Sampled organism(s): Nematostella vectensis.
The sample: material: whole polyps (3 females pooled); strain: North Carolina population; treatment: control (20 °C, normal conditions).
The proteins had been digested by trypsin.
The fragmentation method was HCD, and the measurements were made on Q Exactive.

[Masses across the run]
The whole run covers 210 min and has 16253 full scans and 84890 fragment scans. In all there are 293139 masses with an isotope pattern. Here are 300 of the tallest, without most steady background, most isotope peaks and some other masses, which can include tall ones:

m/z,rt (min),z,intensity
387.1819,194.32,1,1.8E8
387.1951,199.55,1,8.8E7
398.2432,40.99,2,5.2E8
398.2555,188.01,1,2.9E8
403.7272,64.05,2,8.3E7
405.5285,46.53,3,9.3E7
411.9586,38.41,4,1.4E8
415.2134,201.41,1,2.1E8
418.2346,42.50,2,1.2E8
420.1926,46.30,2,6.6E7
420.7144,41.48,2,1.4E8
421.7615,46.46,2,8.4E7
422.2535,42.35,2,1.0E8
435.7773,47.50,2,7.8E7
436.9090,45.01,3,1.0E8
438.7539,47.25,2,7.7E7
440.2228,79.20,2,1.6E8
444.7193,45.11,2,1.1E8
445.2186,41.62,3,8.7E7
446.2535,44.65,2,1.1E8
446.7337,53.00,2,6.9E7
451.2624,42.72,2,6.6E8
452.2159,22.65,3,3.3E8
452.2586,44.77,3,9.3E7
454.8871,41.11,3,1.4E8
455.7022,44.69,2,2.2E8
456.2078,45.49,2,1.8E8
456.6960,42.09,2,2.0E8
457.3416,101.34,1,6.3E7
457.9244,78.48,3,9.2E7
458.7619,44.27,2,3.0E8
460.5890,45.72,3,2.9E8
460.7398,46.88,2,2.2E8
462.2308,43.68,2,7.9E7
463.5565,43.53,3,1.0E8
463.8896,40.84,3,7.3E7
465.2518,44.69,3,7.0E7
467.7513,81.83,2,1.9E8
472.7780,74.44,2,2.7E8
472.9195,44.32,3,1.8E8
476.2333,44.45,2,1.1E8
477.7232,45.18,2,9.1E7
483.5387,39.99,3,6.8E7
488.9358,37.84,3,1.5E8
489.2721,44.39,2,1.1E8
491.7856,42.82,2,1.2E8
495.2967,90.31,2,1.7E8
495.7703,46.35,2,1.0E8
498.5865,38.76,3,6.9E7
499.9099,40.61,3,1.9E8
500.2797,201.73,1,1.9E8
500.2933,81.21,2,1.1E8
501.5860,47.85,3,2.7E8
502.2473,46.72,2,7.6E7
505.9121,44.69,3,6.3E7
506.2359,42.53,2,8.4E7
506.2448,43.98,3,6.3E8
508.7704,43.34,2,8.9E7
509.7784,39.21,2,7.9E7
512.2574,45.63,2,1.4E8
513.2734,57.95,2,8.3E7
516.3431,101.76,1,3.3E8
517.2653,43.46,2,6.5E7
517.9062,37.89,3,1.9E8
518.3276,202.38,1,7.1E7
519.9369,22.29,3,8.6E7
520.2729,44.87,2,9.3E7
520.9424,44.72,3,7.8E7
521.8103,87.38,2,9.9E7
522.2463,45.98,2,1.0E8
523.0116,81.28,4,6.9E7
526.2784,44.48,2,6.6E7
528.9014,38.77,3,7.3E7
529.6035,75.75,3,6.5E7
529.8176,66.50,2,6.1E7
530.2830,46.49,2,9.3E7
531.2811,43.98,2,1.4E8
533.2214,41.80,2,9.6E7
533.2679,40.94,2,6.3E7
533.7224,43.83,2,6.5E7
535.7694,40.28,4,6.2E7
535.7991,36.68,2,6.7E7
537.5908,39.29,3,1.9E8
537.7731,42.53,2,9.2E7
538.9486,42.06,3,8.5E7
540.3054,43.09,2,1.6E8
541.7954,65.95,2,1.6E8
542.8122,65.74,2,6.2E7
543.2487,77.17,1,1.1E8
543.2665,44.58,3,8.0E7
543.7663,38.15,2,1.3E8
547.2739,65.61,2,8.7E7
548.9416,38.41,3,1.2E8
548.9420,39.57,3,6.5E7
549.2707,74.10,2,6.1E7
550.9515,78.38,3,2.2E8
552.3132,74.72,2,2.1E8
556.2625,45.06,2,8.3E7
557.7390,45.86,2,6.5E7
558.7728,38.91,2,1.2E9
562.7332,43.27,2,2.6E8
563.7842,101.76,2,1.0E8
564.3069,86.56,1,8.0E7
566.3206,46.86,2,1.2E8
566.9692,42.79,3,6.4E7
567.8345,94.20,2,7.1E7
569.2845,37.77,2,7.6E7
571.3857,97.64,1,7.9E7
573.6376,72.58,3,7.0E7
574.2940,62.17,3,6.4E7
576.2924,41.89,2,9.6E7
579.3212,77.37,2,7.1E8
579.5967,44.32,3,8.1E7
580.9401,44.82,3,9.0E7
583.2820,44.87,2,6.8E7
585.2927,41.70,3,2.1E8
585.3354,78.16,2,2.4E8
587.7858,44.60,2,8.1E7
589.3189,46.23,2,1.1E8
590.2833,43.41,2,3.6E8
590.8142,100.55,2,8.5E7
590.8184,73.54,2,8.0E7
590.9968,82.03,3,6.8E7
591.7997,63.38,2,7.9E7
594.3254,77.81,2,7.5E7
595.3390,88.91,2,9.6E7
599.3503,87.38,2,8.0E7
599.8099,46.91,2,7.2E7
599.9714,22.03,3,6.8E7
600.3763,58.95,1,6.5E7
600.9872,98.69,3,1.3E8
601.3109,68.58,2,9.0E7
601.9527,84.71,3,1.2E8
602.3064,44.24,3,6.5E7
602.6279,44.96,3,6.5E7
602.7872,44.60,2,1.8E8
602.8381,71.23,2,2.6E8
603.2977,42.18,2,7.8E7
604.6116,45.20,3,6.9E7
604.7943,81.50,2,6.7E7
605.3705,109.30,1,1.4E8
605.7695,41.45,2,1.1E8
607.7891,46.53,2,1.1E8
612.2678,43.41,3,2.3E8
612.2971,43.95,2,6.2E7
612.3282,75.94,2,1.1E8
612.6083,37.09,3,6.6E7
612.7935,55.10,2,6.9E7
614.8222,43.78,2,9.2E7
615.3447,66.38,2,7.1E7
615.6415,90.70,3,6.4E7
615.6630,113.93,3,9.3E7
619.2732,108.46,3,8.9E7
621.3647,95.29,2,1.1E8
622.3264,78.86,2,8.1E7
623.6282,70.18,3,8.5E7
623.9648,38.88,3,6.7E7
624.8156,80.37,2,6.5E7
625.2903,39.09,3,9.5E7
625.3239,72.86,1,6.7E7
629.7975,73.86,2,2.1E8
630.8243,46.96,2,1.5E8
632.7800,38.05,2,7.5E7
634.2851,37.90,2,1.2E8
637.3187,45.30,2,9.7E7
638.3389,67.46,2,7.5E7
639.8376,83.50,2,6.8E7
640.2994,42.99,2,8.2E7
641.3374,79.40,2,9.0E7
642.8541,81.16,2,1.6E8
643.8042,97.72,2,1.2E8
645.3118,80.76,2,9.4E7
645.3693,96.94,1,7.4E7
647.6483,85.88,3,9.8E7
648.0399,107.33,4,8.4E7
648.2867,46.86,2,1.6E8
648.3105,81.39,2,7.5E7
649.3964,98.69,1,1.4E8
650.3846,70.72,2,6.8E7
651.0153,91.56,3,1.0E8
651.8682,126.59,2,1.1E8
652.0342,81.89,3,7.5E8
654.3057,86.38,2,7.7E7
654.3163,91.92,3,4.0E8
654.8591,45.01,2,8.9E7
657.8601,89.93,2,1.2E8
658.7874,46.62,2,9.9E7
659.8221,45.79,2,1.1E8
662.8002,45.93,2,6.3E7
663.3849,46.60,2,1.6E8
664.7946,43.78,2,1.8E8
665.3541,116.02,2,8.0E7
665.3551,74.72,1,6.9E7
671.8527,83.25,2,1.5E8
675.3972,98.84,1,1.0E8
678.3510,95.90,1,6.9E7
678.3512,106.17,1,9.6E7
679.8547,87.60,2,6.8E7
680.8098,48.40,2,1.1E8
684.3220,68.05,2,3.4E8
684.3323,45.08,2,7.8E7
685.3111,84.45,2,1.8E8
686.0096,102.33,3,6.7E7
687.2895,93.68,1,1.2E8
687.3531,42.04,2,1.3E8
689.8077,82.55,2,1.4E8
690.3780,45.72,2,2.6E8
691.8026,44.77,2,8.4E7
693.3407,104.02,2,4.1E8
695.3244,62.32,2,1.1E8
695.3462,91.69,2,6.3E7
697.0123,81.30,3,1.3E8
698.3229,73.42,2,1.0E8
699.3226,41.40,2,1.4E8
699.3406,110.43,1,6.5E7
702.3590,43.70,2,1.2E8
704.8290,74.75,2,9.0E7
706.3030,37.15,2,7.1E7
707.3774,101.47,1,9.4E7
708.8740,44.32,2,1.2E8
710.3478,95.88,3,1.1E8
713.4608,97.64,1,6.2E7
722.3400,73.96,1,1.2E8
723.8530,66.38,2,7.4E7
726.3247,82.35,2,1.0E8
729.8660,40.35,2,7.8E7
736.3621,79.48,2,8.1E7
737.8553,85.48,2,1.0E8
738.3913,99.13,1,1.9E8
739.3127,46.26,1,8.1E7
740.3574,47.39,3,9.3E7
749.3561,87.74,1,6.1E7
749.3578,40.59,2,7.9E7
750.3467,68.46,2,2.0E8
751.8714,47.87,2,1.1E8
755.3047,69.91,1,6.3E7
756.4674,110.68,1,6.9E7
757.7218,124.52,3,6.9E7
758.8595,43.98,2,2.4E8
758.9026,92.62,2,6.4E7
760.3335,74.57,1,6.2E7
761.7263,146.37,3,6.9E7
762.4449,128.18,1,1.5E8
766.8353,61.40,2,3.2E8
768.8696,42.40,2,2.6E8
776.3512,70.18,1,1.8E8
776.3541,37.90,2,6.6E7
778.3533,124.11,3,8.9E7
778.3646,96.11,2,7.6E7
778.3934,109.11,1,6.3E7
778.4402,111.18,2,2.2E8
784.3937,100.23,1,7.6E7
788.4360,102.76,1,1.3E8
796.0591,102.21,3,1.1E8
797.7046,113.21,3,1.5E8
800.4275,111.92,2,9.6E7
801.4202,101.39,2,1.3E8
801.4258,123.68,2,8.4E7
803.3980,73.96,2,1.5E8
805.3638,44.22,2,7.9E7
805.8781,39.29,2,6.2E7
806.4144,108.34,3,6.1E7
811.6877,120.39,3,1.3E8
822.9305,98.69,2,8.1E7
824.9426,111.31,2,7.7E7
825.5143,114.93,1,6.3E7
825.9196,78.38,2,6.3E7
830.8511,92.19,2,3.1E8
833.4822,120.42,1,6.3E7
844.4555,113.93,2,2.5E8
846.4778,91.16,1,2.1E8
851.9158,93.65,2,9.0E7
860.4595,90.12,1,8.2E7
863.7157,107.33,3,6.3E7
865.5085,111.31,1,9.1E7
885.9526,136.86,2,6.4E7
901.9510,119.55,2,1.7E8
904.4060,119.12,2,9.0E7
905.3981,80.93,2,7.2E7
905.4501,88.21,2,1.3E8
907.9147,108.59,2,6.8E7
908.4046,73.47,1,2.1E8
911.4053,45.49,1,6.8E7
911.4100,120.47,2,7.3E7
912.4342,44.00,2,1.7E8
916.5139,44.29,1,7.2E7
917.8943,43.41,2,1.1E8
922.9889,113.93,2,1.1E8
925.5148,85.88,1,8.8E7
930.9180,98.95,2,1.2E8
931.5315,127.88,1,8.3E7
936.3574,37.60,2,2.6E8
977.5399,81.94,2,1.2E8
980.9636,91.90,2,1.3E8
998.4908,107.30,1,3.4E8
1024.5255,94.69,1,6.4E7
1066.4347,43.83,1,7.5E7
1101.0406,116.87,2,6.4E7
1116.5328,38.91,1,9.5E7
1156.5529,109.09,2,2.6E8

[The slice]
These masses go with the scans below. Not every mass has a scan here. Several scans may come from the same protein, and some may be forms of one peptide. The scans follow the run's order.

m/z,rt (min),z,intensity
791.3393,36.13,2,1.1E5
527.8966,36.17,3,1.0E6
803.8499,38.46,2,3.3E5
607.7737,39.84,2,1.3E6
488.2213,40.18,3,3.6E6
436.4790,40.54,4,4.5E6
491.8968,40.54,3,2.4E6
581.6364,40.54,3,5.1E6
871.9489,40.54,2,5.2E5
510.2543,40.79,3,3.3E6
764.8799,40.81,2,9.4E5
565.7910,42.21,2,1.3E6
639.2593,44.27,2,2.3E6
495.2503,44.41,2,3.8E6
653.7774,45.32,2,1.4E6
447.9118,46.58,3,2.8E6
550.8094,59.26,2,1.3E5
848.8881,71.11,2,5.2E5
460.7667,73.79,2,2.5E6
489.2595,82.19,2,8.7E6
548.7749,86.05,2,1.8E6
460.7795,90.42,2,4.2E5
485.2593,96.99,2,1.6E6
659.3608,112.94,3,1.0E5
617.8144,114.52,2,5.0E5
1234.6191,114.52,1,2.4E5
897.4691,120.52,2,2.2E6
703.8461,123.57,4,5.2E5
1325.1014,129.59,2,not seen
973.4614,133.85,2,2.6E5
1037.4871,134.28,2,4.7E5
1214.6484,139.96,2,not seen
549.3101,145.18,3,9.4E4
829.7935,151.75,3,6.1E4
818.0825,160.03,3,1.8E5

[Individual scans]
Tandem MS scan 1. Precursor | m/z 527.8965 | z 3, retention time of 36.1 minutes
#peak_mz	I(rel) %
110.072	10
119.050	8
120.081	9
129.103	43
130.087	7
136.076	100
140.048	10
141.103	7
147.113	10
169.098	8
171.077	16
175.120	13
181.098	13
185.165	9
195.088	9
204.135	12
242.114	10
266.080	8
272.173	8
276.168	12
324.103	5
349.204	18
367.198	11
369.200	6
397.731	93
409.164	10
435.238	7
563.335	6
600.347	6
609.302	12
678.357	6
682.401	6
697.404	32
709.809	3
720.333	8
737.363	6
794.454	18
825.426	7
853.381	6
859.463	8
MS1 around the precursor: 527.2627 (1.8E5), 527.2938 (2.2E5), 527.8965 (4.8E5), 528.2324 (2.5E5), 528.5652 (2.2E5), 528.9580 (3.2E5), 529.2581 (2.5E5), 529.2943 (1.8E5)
First choice: YC(+57.02)KDDYQNQYGK (very strong, 99%)
Matched peaks:
129.103: y1-H2O
130.087: y1-NH3
136.076: imm. Y
147.113: y1
204.135: y2
324.103: b2
367.198: y3
609.302: y5
709.809: y11²⁺
720.333: y6-NH3
737.363: y6

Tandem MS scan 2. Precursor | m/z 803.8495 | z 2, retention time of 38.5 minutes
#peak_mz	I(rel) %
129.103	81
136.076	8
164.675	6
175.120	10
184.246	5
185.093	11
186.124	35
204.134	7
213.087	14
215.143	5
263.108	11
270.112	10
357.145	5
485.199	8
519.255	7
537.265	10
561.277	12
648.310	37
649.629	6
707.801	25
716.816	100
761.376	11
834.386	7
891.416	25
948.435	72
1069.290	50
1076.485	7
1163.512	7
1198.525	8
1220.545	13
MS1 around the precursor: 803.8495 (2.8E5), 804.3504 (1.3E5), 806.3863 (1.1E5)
First choice: SSPDGSQGGWSGSNQR (very strong, 99%)
Matched peaks:
175.120: y1
185.093: internal SP
213.087: internal PD
270.112: internal PDG
357.145: internal SPDG
485.199: internal PDGSQ
561.277: y5
648.310: y6
707.801: y14-H2O²⁺
716.816: y14²⁺
834.386: y7
891.416: y8
948.435: y9
1076.485: y10
1163.512: y11
1220.545: y12

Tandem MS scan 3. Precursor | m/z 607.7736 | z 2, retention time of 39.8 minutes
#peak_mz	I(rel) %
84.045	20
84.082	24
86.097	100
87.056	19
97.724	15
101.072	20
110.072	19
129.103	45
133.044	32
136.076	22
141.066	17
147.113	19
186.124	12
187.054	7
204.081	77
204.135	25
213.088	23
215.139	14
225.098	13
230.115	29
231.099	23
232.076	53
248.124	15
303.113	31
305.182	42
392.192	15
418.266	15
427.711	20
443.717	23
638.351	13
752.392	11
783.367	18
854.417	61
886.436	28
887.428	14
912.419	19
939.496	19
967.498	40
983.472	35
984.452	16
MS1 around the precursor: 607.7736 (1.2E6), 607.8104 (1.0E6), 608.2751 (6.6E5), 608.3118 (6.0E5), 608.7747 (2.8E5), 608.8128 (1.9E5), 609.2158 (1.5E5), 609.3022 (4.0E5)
First choice: C(+57.02)AAC(+57.02)NGYITGK (very strong, 99%)
Matched peaks:
84.082: imm. K-NH3
86.097: imm. L/I
87.056: imm. N
129.103: y1-H2O
133.044: a1
136.076: imm. Y
147.113: y1
186.124: y2-H2O
204.081: a2
204.135: y2
215.139: internal IT
232.076: b2
303.113: b3
305.182: y3
418.266: y4
638.351: y6
752.392: y7
912.419: y8
983.472: y9

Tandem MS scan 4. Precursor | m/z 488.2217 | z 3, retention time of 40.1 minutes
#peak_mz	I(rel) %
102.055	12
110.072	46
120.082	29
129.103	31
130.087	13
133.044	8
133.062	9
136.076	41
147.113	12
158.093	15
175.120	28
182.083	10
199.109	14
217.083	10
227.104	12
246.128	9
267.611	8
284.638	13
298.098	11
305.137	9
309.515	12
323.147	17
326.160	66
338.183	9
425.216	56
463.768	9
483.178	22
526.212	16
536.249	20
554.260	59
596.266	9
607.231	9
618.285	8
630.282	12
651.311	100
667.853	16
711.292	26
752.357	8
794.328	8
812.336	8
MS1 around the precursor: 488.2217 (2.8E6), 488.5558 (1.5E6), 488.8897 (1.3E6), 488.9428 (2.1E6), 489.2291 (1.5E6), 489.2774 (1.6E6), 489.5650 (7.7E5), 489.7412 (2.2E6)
First choice: NAHC(+57.02)IDTPESYR (very strong, 99%)
Matched peaks:
102.055: imm. E
110.072: imm. H
133.044: imm. C(cam)
136.076: imm. Y
158.093: a2
175.120: y1
199.109: internal TP
217.083: internal DT
227.104: internal PE
298.098: internal HC(+57.02)
305.137: b3-H2O
323.147: b3
326.160: y5²⁺
338.183: y2
425.216: y3
483.178: b4
526.212: internal HC(+57.02)ID
536.249: y4-H2O
554.260: y4
596.266: b5
630.282: y10-H2O²⁺
651.311: y5
711.292: b6
752.357: y6
794.328: b7-H2O
812.336: b7

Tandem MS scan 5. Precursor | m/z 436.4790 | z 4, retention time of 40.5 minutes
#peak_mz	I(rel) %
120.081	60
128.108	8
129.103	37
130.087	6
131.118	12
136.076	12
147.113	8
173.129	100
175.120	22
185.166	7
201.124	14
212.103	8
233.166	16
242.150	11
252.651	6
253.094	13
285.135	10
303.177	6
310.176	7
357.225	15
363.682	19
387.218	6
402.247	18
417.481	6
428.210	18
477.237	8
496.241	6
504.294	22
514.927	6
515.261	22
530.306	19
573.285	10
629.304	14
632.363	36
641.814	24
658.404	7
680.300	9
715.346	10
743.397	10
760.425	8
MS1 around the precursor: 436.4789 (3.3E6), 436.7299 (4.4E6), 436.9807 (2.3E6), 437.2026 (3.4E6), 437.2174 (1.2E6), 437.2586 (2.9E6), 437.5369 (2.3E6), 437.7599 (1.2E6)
First choice: TVLFHDQEDKQVQR (very strong, 99%)
Matched peaks:
120.081: imm. F
173.129: a2
175.120: y1
201.124: b2
253.094: internal HD
285.135: internal FH
303.177: y2
387.218: y6²⁺
402.247: y3
428.210: y10³⁺
477.237: y11³⁺
514.927: y12³⁺
530.306: y4
573.285: y9²⁺
641.814: y10²⁺
658.404: y5
715.346: y11²⁺

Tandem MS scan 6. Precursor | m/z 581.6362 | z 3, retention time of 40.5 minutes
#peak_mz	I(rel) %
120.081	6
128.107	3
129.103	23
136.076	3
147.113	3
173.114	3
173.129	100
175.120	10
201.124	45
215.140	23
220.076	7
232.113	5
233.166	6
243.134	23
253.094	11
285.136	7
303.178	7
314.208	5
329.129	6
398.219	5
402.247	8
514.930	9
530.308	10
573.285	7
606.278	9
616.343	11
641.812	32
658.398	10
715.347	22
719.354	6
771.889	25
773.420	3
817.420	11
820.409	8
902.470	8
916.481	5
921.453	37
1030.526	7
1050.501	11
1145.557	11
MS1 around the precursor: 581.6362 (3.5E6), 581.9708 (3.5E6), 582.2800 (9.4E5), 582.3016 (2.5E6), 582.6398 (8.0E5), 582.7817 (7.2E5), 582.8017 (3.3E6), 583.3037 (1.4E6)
Same neutral mass as scan 5, at another charge and at about the same time. Recurring here: that scan's y2, y3, y4, y5, y9²⁺, y10²⁺, y11²⁺ and y12³⁺.
First choice: TVLFHDQEDKQVQR (very strong, 99%)
Matched peaks:
120.081: imm. F
173.129: a2
175.120: y1
201.124: b2
253.094: internal HD
285.136: internal FH
303.178: y2
314.208: b3
398.219: internal LFH
402.247: y3
514.930: y12³⁺
530.308: y4
573.285: y9²⁺
641.812: y10²⁺
658.398: y5
715.347: y11²⁺
771.889: y12²⁺
902.470: y7
1030.526: y8
1145.557: y9

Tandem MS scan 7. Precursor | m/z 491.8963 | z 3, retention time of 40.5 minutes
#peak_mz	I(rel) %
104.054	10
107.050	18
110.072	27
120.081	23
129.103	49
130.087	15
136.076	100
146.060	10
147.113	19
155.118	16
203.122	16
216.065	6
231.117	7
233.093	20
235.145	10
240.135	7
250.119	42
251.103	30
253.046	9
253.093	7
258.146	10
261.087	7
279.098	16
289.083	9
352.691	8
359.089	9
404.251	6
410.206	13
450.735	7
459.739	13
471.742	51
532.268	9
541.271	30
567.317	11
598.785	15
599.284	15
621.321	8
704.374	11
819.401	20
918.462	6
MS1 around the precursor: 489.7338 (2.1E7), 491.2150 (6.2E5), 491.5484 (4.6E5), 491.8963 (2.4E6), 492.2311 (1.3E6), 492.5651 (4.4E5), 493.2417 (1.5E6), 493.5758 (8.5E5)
First choice: NYDYVDHYKEK (very strong, 99%)
Matched peaks:
110.072: imm. H
129.103: y1-H2O
130.087: y1-NH3
136.076: imm. Y
147.113: y1
250.119: a2
251.103: internal YD-CO
253.093: internal DH
258.146: y2-H2O
261.087: b2-NH3
279.098: internal YD
352.691: y5²⁺
404.251: y3
410.206: y6²⁺
450.735: y7-H2O²⁺
459.739: y7²⁺
532.268: y8-H2O²⁺
541.271: y8²⁺
567.317: y4
598.785: y9²⁺
599.284: y9²⁺+i
704.374: y5
819.401: y6

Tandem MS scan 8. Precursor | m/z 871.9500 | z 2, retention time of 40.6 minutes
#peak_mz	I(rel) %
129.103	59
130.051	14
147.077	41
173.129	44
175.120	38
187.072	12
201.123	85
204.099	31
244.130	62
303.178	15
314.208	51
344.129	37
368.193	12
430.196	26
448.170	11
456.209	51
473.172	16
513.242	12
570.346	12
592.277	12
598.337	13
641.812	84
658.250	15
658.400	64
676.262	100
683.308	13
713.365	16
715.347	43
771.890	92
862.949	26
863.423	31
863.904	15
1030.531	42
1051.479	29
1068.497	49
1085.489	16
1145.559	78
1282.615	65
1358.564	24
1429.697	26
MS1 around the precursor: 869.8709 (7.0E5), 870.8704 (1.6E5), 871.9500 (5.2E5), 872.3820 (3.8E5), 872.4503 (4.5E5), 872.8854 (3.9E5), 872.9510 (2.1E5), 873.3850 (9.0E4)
Same neutral mass as scan 6, in a different charge state and at about the same time. Recurring here: scan 6's y1, y2, y5, y8, y9, y10²⁺, y11²⁺ and y12²⁺.
First choice: TVLFHDQEDKQVQR (very strong, 99%)
Matched peaks:
173.129: a2
175.120: y1
201.123: b2
244.130: internal DK
303.178: y2
314.208: b3
570.346: a5
598.337: b5
641.812: y10²⁺
658.400: y5
713.365: b6
715.347: y11²⁺
771.890: y12²⁺
862.949: prec-H2O²⁺
1030.531: y8
1085.489: b9
1145.559: y9
1282.615: y10
1429.697: y11

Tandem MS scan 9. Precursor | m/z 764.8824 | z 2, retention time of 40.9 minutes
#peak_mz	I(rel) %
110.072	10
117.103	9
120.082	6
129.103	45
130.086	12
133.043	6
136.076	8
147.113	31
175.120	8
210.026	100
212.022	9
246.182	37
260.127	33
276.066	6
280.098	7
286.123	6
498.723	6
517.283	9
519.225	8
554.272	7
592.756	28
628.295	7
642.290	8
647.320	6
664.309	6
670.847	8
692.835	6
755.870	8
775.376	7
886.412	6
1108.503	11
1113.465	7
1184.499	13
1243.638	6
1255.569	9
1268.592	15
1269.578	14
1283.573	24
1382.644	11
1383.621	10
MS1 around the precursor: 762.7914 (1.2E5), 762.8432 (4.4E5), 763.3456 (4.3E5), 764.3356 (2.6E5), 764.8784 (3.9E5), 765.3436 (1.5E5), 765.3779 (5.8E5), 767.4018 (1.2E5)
First choice: MGPPSDRDQEAVVK (strong, 90%)
Matched peaks:
129.103: y1-H2O
130.086: y1-NH3
147.113: y1
246.182: y2
286.123: b3
592.756: b11²⁺
642.290: b12²⁺
670.847: y12²⁺
755.870: prec-H2O²⁺
1113.465: b10
1184.499: b11
1243.638: y11
1283.573: b12
1382.644: b13

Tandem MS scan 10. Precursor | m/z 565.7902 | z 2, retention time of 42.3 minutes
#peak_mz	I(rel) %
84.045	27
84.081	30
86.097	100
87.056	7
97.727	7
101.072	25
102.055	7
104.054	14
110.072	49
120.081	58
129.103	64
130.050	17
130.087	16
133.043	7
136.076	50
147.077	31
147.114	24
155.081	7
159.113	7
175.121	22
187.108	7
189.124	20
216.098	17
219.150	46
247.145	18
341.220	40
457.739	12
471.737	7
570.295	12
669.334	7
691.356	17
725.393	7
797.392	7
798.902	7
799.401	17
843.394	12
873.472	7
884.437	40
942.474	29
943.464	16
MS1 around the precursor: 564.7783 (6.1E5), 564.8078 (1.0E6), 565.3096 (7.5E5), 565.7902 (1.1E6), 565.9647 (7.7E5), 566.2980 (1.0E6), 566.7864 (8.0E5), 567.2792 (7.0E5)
First choice: VFSQC(+57.02)PAPPK (very strong, 99%)
Matched peaks:
84.045: imm. Q-NH3
84.081: imm. K-NH3
101.072: imm. Q
120.081: imm. F
129.103: y1-H2O
130.087: y1-NH3
133.043: imm. C(cam)
147.114: y1
219.150: a2
247.145: b2
341.220: y3
669.334: y6
797.392: y7
884.437: y8

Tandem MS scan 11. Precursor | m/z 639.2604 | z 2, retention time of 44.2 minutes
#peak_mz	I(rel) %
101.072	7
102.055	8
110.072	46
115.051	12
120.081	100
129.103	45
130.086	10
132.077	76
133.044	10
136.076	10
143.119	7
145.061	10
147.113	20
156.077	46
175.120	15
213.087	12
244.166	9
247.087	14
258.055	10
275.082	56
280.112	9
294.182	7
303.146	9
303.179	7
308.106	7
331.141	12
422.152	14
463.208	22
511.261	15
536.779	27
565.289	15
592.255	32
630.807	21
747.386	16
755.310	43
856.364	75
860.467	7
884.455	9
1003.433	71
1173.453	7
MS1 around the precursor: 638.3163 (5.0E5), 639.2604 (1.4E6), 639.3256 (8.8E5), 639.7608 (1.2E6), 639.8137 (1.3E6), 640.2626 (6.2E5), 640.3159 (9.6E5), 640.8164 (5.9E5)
First choice: (+43.01)-AC(+57.02)FC(+57.02)RYDDK (strong, 90%)
Matched peaks:
115.051: b1
120.081: imm. F
129.103: y1-H2O
130.086: y1-NH3
133.044: imm. C(cam)
136.076: imm. Y
147.113: y1
247.087: a2
275.082: b2
280.112: internal C(+57.02)F-CO
308.106: internal C(+57.02)F
422.152: b3
856.364: y6
1003.433: y7

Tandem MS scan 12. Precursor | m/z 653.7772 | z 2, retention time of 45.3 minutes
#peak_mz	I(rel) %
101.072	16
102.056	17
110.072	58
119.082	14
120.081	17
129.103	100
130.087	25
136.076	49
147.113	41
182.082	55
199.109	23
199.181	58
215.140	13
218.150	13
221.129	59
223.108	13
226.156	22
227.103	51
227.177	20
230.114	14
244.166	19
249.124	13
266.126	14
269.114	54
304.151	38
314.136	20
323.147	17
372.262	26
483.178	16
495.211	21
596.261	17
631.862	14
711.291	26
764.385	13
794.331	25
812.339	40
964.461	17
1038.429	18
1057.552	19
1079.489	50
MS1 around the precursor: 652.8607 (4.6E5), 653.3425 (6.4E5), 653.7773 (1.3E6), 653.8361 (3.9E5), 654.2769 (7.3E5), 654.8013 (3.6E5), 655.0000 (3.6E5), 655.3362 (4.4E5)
Relative to scan 4, this peptide measures about 156.10 Da lighter. Shared peaks include scan 4's b3, b4, b5, b6 and b7. Shifted by that mass: scan 4's y2 to 182.082 (y1 here), y3 to 269.114 (y2 here), y5 to 495.211 (y4 here).
First choice: NAHC(+57.02)IDTPESY (very strong, 99%)
Matched peaks:
102.056: imm. E
110.072: imm. H
136.076: imm. Y
182.082: y1
269.114: y2
314.136: internal DTP
323.147: b3
483.178: b4
495.211: y4
596.261: b5
711.291: b6
794.331: b7-H2O
812.339: b7
1038.429: b9

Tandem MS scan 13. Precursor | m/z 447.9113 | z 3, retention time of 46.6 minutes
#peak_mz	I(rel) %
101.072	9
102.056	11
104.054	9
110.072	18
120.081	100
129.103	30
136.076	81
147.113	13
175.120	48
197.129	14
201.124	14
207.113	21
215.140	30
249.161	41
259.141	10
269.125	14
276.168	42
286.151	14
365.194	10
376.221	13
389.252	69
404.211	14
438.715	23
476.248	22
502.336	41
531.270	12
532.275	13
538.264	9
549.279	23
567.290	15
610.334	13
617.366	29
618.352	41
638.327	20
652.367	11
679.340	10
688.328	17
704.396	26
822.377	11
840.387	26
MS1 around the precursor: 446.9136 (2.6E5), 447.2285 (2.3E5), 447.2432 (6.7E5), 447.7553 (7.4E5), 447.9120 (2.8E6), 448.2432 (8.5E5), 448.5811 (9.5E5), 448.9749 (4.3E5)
First choice: ERPPSASDLITR (very strong, 99%)
Matched peaks:
102.056: a1
175.120: y1
197.129: internal IT-H2O
215.140: internal IT
259.141: y2-NH3
269.125: b2-NH3
276.168: y2
286.151: b2
365.194: b3-H2O
389.252: y3
502.336: y4
549.279: b5-H2O
567.290: b5
610.334: a6
617.366: y5
638.327: b6
704.396: y6
822.377: b8-H2O
840.387: b8

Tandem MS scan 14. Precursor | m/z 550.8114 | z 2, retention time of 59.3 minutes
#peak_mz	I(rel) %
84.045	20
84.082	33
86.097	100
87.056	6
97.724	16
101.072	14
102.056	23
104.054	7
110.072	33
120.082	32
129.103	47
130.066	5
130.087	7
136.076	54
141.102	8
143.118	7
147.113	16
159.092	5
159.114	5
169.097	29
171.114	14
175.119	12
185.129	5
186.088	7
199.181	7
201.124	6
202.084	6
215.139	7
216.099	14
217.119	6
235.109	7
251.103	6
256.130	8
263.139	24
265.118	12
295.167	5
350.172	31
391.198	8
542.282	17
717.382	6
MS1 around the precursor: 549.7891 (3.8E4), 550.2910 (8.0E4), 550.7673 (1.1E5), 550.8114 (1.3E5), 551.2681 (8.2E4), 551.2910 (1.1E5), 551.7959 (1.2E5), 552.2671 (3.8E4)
First choice: no peptide assigned

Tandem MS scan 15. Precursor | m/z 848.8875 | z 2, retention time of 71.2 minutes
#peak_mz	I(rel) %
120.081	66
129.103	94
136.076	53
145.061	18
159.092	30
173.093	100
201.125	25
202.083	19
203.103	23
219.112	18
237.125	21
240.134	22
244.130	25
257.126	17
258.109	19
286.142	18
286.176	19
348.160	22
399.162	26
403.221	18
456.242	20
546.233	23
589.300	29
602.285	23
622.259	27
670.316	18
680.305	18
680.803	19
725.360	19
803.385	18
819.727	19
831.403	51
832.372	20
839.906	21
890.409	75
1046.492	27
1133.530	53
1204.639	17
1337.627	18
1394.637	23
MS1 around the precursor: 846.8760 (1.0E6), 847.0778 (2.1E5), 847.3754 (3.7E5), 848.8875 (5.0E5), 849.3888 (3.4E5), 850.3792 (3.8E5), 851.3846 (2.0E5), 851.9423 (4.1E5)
First choice: SGGTGGFSGVSSTGHTVAM (strong, 90%)
Matched peaks:
120.081: imm. F
145.061: b2
202.083: b3
244.130: internal SGV
399.162: b6-H2O
546.233: b7-H2O
680.305: b16-H2O²⁺
680.803: b16-H2O²⁺+i
803.385: y8
890.409: y9
1046.492: y11
1133.530: y12
1337.627: y14
1394.637: y15

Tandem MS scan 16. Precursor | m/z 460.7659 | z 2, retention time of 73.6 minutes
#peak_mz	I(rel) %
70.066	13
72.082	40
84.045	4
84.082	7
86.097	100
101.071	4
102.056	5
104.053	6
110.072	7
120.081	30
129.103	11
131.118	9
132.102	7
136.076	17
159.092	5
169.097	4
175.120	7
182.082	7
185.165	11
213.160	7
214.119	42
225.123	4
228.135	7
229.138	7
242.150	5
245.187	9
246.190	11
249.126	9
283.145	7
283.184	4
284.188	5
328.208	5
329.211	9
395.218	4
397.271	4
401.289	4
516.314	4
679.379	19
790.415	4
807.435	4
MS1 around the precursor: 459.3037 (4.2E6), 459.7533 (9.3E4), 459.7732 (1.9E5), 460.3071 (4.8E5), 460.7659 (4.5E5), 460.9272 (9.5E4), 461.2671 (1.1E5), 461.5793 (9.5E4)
First choice: IQYDLIR (very strong, 98%)
Matched peaks:
84.045: imm. Q-NH3
86.097: imm. L/I
101.071: imm. Q
136.076: imm. Y
175.120: y1
225.123: b2-NH3
242.150: b2
395.218: y6-H2O²⁺
401.289: y3
516.314: y4
679.379: y5
790.415: y6-NH3
807.435: y6

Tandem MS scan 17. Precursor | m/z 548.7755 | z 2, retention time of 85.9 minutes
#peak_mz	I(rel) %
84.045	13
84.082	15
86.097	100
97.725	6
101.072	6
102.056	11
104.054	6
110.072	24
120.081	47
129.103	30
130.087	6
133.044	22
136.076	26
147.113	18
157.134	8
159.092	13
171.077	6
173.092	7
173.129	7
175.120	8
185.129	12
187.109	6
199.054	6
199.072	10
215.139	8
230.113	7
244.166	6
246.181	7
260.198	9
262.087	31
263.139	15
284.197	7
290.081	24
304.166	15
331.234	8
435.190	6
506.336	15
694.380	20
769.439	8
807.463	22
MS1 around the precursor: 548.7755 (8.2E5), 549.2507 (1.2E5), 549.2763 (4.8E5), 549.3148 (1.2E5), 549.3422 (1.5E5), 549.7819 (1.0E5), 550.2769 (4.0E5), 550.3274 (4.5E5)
First choice: C(+57.02)EDLAVYVK (weak, 40%)
Matched peaks:
84.045: imm. E-H2O
84.082: imm. K-NH3
86.097: imm. L/I
102.056: imm. E
129.103: y1-H2O
130.087: y1-NH3
133.044: a1
136.076: imm. Y
147.113: y1
157.134: internal LA-CO
185.129: internal LA
246.181: y2
262.087: a2
263.139: internal VY
284.197: internal LAV
290.081: b2
807.463: y7

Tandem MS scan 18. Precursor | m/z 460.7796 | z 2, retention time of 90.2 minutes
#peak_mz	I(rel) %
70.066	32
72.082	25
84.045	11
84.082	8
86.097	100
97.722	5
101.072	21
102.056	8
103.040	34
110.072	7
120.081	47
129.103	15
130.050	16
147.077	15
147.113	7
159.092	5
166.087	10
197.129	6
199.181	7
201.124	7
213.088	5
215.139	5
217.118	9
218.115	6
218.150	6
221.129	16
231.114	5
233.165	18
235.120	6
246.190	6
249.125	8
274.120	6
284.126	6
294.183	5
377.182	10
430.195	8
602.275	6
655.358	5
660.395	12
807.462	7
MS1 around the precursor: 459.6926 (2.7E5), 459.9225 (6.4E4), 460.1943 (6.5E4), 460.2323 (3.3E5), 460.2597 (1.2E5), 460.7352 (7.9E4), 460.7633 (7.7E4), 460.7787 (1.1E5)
First choice: IFSILEAK (strong, 95%)
Matched peaks:
84.045: imm. E-H2O
84.082: imm. K-NH3
86.097: imm. L/I
102.056: imm. E
120.081: imm. F
129.103: y1-H2O
147.113: y1
201.124: y2-NH3
218.150: y2
233.165: a2
660.395: y6
807.462: y7

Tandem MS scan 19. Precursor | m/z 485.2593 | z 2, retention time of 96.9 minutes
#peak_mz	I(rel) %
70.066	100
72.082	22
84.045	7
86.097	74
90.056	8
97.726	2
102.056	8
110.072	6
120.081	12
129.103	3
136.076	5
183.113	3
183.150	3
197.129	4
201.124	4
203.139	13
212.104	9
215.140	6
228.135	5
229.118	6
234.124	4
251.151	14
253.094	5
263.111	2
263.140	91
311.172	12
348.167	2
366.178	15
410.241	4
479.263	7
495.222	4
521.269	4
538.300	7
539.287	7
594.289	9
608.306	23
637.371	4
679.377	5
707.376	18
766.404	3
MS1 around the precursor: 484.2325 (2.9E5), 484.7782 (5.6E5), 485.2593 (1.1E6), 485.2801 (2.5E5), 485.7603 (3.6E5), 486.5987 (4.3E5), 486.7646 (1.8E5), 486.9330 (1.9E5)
First choice: LHDIEVPF (strong, 95%)
Matched peaks:
70.066: imm. P
72.082: imm. V
84.045: imm. E-H2O
86.097: imm. L/I
102.056: imm. E
110.072: imm. H
120.081: imm. F
197.129: internal VP
201.124: internal DI-CO
229.118: internal DI
251.151: b2
253.094: internal HD
263.140: y2
348.167: b3-H2O
366.178: b3
479.263: b4
495.222: internal HDIE
608.306: b5
679.377: a6
707.376: b6

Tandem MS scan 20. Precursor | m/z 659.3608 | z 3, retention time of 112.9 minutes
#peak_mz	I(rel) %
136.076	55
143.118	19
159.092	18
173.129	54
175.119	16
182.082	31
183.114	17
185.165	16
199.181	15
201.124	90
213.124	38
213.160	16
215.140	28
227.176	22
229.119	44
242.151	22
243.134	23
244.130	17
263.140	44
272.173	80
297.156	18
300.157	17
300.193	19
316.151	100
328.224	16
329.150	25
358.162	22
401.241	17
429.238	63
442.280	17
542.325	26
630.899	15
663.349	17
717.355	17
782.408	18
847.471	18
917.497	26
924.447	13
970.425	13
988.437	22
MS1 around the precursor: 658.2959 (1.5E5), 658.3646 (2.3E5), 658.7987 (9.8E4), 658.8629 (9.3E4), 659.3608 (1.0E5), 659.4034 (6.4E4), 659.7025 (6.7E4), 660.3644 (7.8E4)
First choice: SLVLIQGDLIDKDYLDR (weak, 60%)
Matched peaks:
136.076: imm. Y
173.129: a2
175.119: y1
183.114: b2-H2O
201.124: b2
300.193: b3
717.355: y12-NH3²⁺
782.408: y13²⁺
924.447: y7

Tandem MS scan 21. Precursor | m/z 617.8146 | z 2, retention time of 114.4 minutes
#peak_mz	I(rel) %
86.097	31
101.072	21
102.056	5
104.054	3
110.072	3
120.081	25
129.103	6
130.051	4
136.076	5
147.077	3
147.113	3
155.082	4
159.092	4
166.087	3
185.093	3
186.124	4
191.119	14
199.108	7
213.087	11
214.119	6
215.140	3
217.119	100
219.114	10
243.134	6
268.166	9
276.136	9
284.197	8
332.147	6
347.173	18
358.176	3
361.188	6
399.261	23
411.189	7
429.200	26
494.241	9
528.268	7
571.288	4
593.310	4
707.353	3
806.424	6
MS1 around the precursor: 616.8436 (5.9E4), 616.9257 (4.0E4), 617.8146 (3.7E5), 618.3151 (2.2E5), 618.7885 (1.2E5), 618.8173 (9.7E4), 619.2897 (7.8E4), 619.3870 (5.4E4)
First choice: AFQFVNVPDPT (very strong, 99%)
Matched peaks:
101.072: imm. Q
102.056: y1-H2O
120.081: imm. F
185.093: internal PD-CO
186.124: internal VN-CO
191.119: a2
199.108: y2-H2O
213.087: internal PD
214.119: internal VN
217.119: y2
219.114: b2
276.136: internal FQ
332.147: y3
347.173: b3
361.188: internal FVN
411.189: y4-H2O
429.200: y4
494.241: b4
528.268: y5
593.310: b5
707.353: b6
806.424: b7

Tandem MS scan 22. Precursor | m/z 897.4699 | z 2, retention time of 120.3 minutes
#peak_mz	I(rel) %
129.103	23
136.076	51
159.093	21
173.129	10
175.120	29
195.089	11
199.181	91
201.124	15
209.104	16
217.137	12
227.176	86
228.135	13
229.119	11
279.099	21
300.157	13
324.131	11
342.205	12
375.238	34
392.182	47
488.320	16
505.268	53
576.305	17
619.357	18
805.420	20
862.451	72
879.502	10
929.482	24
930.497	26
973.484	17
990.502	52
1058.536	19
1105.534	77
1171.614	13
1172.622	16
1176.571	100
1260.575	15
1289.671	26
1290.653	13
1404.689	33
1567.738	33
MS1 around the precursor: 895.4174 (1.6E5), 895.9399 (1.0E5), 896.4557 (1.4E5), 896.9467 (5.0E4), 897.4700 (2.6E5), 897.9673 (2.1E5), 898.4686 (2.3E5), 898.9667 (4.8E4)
First choice: LIYDLADQGGEMLSLR (very strong, 99%)
Matched peaks:
136.076: imm. Y
173.129: internal LS-CO
175.120: y1
199.181: a2
201.124: internal LS
227.176: b2
229.119: internal DL
279.099: internal YD
300.157: internal DLA
375.238: y3
392.182: internal IYD
488.320: y4
505.268: b4
619.357: y5
805.420: y7
862.451: y8
973.484: y9-NH3
990.502: y9
1105.534: y10
1176.571: y11
1289.671: y12
1404.689: y13
1567.738: y14

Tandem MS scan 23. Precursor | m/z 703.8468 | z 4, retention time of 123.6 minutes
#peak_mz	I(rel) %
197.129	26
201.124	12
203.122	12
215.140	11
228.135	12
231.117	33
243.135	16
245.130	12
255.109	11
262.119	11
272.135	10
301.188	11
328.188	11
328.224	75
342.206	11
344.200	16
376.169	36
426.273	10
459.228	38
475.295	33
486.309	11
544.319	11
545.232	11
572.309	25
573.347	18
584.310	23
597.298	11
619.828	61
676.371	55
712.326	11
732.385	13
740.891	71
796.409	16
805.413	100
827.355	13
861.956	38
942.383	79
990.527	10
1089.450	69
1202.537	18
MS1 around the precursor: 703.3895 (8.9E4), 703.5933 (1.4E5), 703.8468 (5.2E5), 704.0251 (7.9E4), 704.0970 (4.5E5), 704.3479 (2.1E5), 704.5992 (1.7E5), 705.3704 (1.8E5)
First choice: DRPDIDDDFLEELAQEMHRPLTR isolated at M+1 (very strong, 99%)
Matched peaks:
197.129: internal LT-H2O
215.140: internal LT
243.135: internal LE
255.109: b2-NH3
272.135: b2
486.309: y4
545.232: b9²⁺
584.310: y9²⁺
597.298: b5
619.828: y10²⁺
676.371: y11²⁺
712.326: b6
732.385: y12-NH3²⁺
740.891: y12²⁺
796.409: y13-H2O²⁺
805.413: y13²⁺
827.355: b7
861.956: y14²⁺
942.383: b8
1089.450: b9
1202.537: b10

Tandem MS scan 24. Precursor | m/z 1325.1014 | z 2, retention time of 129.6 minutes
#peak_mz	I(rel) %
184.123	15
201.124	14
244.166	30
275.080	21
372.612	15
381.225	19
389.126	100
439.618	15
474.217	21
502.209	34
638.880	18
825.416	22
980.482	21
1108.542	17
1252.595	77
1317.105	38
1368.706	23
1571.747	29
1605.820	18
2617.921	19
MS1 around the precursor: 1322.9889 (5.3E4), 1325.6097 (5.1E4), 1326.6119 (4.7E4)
First choice: C(+57.02)NNIFGEGEEMFLQGNEIWHPK (strong, 90%)
Matched peaks:
244.166: y2
275.080: b2
381.225: y3
389.126: b3
502.209: b4
980.482: y8
1108.542: y9
1368.706: y11

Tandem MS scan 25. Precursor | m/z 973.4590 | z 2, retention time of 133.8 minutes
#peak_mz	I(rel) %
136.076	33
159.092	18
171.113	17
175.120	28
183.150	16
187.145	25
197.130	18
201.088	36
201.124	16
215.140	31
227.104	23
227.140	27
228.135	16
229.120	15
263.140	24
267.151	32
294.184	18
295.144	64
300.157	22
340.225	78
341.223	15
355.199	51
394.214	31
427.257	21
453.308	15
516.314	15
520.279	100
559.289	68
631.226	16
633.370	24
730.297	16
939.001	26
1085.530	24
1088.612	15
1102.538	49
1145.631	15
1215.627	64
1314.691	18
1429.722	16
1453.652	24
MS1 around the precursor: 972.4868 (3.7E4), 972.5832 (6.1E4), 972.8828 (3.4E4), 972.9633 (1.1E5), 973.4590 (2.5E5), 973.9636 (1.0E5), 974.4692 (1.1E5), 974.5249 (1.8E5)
First choice: AEADEDVIQDEVDDLLR isolated at M+1 (strong, 90%)
Matched peaks:
175.120: y1
201.088: b2
516.314: y4
631.226: b6
730.297: b7
1085.530: y9-NH3
1102.538: y9
1215.627: y10
1314.691: y11
1429.722: y12

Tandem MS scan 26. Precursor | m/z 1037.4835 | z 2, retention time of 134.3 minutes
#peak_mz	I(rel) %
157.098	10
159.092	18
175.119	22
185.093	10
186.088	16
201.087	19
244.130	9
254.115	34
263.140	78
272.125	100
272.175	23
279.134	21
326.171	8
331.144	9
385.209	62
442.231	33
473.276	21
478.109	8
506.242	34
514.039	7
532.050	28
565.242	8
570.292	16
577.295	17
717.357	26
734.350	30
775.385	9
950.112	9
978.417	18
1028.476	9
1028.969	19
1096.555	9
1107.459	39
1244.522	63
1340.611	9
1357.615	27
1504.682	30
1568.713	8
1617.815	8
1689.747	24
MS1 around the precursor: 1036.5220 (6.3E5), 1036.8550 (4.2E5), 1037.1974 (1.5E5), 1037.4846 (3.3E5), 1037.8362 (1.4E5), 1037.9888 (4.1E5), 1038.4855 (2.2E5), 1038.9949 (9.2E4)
First choice: (+42.01)-ASALGQFLHEEDLDEAMR (very strong, 99%)
Matched peaks:
175.119: y1
186.088: internal GQ
201.087: b2
244.130: a3
254.115: b3-H2O
272.125: b3
385.209: b4
442.231: b5
506.242: y4
570.292: b6
717.357: b7
734.350: y6
978.417: y8
1028.476: prec-H2O²⁺
1028.969: prec-NH3²⁺
1096.555: b10
1107.459: y9
1244.522: y10
1340.611: b12
1357.615: y11
1504.682: y12
1568.713: b14
1689.747: y14

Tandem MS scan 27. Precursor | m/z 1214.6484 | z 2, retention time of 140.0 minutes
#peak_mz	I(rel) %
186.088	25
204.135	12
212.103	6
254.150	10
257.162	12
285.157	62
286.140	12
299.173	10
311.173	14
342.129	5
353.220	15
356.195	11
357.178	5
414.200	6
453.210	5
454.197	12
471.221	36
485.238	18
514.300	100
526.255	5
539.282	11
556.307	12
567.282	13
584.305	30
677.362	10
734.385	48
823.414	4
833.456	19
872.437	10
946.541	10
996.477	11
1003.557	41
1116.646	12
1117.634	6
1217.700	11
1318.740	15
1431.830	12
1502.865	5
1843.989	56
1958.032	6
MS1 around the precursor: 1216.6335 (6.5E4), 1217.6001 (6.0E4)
First choice: NAVADLPEDALTTIGLVGYPNVGK isolated at M+1 (very strong, 99%)
Matched peaks:
186.088: b2
204.135: y2
212.103: internal PN
257.162: a3
285.157: b3
286.140: internal VAD
311.173: internal PNV
342.129: internal PED
356.195: b4
357.178: internal AVAD
453.210: b5-H2O
454.197: b5-NH3
471.221: b5
514.300: y5
526.255: internal PEDAL
567.282: b6-NH3
584.305: b6
677.362: y6
734.385: y7
833.456: y8
946.541: y9
996.477: b10
1003.557: y10
1116.646: y11
1217.700: y12
1318.740: y13
1431.830: y14
1502.865: y15
1843.989: y18

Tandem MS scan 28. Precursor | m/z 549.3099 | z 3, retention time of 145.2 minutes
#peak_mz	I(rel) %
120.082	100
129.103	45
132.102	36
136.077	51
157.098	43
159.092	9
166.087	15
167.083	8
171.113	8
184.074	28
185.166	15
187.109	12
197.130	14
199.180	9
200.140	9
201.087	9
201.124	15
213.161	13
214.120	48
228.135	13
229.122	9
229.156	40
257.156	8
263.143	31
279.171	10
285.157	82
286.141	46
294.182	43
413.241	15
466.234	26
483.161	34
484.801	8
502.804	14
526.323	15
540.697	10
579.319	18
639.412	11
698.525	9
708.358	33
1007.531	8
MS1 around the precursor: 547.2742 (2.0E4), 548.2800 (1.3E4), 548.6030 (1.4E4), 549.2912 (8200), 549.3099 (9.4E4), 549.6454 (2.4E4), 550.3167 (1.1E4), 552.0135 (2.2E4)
First choice: IVAEILADLELGDFK (very strong, 99%)
Matched peaks:
120.082: imm. F
129.103: y1-H2O
185.166: a2
213.161: b2
286.141: internal LGD
294.182: y2
413.241: b4
466.234: y4
526.323: b5
579.319: y5
639.412: b6
708.358: y6

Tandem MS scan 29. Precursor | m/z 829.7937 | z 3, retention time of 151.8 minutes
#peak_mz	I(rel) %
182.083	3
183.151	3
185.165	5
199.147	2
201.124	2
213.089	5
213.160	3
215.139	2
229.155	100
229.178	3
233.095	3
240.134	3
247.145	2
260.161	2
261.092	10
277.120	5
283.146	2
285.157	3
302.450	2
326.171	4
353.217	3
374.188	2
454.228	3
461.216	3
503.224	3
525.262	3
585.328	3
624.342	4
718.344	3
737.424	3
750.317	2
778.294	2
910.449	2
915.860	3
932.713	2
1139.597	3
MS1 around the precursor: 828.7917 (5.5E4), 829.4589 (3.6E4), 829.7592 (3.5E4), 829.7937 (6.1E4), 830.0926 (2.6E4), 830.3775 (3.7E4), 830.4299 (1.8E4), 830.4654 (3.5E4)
First choice: none found

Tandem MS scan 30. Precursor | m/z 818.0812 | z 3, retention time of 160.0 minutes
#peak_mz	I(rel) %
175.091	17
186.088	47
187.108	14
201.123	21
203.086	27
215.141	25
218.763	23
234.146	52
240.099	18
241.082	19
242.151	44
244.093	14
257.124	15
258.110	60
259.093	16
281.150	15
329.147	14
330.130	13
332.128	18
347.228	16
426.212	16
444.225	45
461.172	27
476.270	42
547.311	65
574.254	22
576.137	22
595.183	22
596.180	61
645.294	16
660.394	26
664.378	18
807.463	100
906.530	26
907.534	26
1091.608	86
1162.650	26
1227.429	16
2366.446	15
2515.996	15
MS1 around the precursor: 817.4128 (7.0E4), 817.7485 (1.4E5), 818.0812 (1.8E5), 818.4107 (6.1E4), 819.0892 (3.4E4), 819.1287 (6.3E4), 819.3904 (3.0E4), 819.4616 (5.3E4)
First choice: MAEEINETLQEAGQVFIAELSK isolated at M+2 (moderate, 70%) / MAEEIN(+0.98)ETLQEAGQVFIAELSK isolated at M+1 (very weak, 20%) / MAEEINETLQ(+0.98)EAGQVFIAELSK isolated at M+1 (very weak, 10%)
Deamidation and a 13C precursor both add about 1 Da.
Matched peaks (top candidate):
175.091: a2
186.088: internal GQ
201.123: internal LS
203.086: b2
215.141: internal TL
234.146: y2
240.099: internal QE-H2O
241.082: internal EE-H2O
242.151: internal LQ
244.093: internal NE
257.124: internal AGQ
258.110: internal QE
259.093: internal EE
329.147: internal QEA
330.130: internal AEE
332.128: b3
347.228: y3
461.172: b4
476.270: y4
547.311: y5
574.254: b5
660.394: y6
807.463: y7
906.530: y8
907.534: y8+i
1091.608: y10
1162.650: y11

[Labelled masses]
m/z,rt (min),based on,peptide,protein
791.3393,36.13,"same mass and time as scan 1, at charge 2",YC(+57.02)KDDYQNQYGK,LIM zinc-binding domain-containing protein (A7RZ98)
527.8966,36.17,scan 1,YC(+57.02)KDDYQNQYGK,LIM zinc-binding domain-containing protein (A7RZ98)
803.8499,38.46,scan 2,SSPDGSQGGWSGSNQR,RRM domain-containing protein (A7SEP3)
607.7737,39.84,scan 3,C(+57.02)AAC(+57.02)NGYITGK,LIM zinc-binding domain-containing protein (A7RZ98)
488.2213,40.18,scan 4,NAHC(+57.02)IDTPESYR,Uncharacterized protein (A7RGF1)
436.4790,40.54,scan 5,TVLFHDQEDKQVQR,Uncharacterized protein (A7RGF1)
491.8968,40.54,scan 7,NYDYVDHYKEK,Uncharacterized protein (A7RGF1)
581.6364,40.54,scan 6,TVLFHDQEDKQVQR,Uncharacterized protein (A7RGF1)
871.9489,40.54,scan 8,TVLFHDQEDKQVQR,Uncharacterized protein (A7RGF1)
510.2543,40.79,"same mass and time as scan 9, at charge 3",MGPPSDRDQEAVVK,RRM domain-containing protein (A7SEP3)
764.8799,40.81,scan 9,MGPPSDRDQEAVVK,RRM domain-containing protein (A7SEP3)
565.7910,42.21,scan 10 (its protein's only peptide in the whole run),VFSQC(+57.02)PAPPK,2-hydroxyacyl-CoA lyase 1 (A7SFE8) (rests on one peptide)
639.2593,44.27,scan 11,(+43.01)-AC(+57.02)FC(+57.02)RYDDK,Uncharacterized protein (A7S830)
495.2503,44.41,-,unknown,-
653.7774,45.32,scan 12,NAHC(+57.02)IDTPESY,Uncharacterized protein (A7RGF1)
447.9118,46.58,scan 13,ERPPSASDLITR,Uncharacterized protein (A7RGF1)
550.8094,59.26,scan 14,unknown,-
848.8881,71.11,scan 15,SGGTGGFSGVSSTGHTVAM,RRM domain-containing protein (A7SEP3)
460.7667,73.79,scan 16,IQYDLIR,Uncharacterized protein (A7RGF1)
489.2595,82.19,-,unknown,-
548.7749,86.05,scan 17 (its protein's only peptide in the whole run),C(+57.02)EDLAVYVK (only a guess),"Large subunit GTPase 1 homolog (A7S5J2), if the peptide is right (rests on one peptide)"
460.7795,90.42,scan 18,IFSILEAK,histidine--tRNA ligase (A7S3F9)
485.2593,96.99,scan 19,LHDIEVPF,Uncharacterized protein (A7RGF1)
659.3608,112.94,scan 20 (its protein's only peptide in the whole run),SLVLIQGDLIDKDYLDR (uncertain),"v1g184952, if the peptide is right (rests on one peptide)"
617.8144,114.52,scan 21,AFQFVNVPDPT,Uncharacterized protein (A7RGF1)
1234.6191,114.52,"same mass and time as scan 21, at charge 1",AFQFVNVPDPT,Uncharacterized protein (A7RGF1)
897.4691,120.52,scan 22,LIYDLADQGGEMLSLR,histidine--tRNA ligase (A7S3F9)
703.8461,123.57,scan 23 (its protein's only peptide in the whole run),DRPDIDDDFLEELAQEMHRPLTR isolated at M+1,v1g184952 (rests on one peptide)
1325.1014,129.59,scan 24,C(+57.02)NNIFGEGEEMFLQGNEIWHPK,LIM zinc-binding domain-containing protein (A7RZ98)
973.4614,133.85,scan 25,AEADEDVIQDEVDDLLR isolated at M+1,-
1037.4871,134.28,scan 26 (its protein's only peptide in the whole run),(+42.01)-ASALGQFLHEEDLDEAMR,EF-hand domain-containing protein (A7SFH0) (rests on one peptide)
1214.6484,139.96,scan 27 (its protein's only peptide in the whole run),NAVADLPEDALTTIGLVGYPNVGK isolated at M+1,Large subunit GTPase 1 homolog (A7S5J2) (rests on one peptide)
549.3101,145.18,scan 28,IVAEILADLELGDFK,histidine--tRNA ligase (A7S3F9)
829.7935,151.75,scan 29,unknown,-
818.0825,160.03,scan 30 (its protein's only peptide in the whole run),MAEEINETLQEAGQVFIAELSK isolated at M+2 (uncertain),v1g184952 (rests on one peptide)

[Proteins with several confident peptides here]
- Scans 1, 3 and 24: 3 peptides of LIM zinc-binding domain-containing protein (NEMVEDRAFT_v1g164443, A7RZ98). These scans cover residues 53-64, 209-219 and 238-259 of its 272 residues.
- Scans 2, 9 and 15: 3 peptides of RRM domain-containing protein (NEMVEDRAFT_v1g115454, A7SEP3). These scans cover residues 95-108, 233-251 and 321-336 of its 354 residues.
- Scans 4, 5, 6, 7, 8, 12, 13, 16, 19 and 21: 8 peptides of Uncharacterized protein (NEMVEDRAFT_v1g238064, A7RGF1). These scans cover residues 97-108, 254-273, 314-324, 368-374, 382-395 and 400-410 of its 529 residues.
- Scans 18, 22 and 28: 3 peptides of histidine--tRNA ligase (NEMVEDRAFT_v1g185216, A7S3F9). These scans cover residues 123-138, 204-218 and 403-410 of its 519 residues.
- Scans 23 and 30: 2 peptides of E3 UFM1-protein ligase 1 homolog (v1g184952, A7S2N8). These scans cover residues 125-146 and 490-512 of its 790 residues. Scan 20 may belong here too.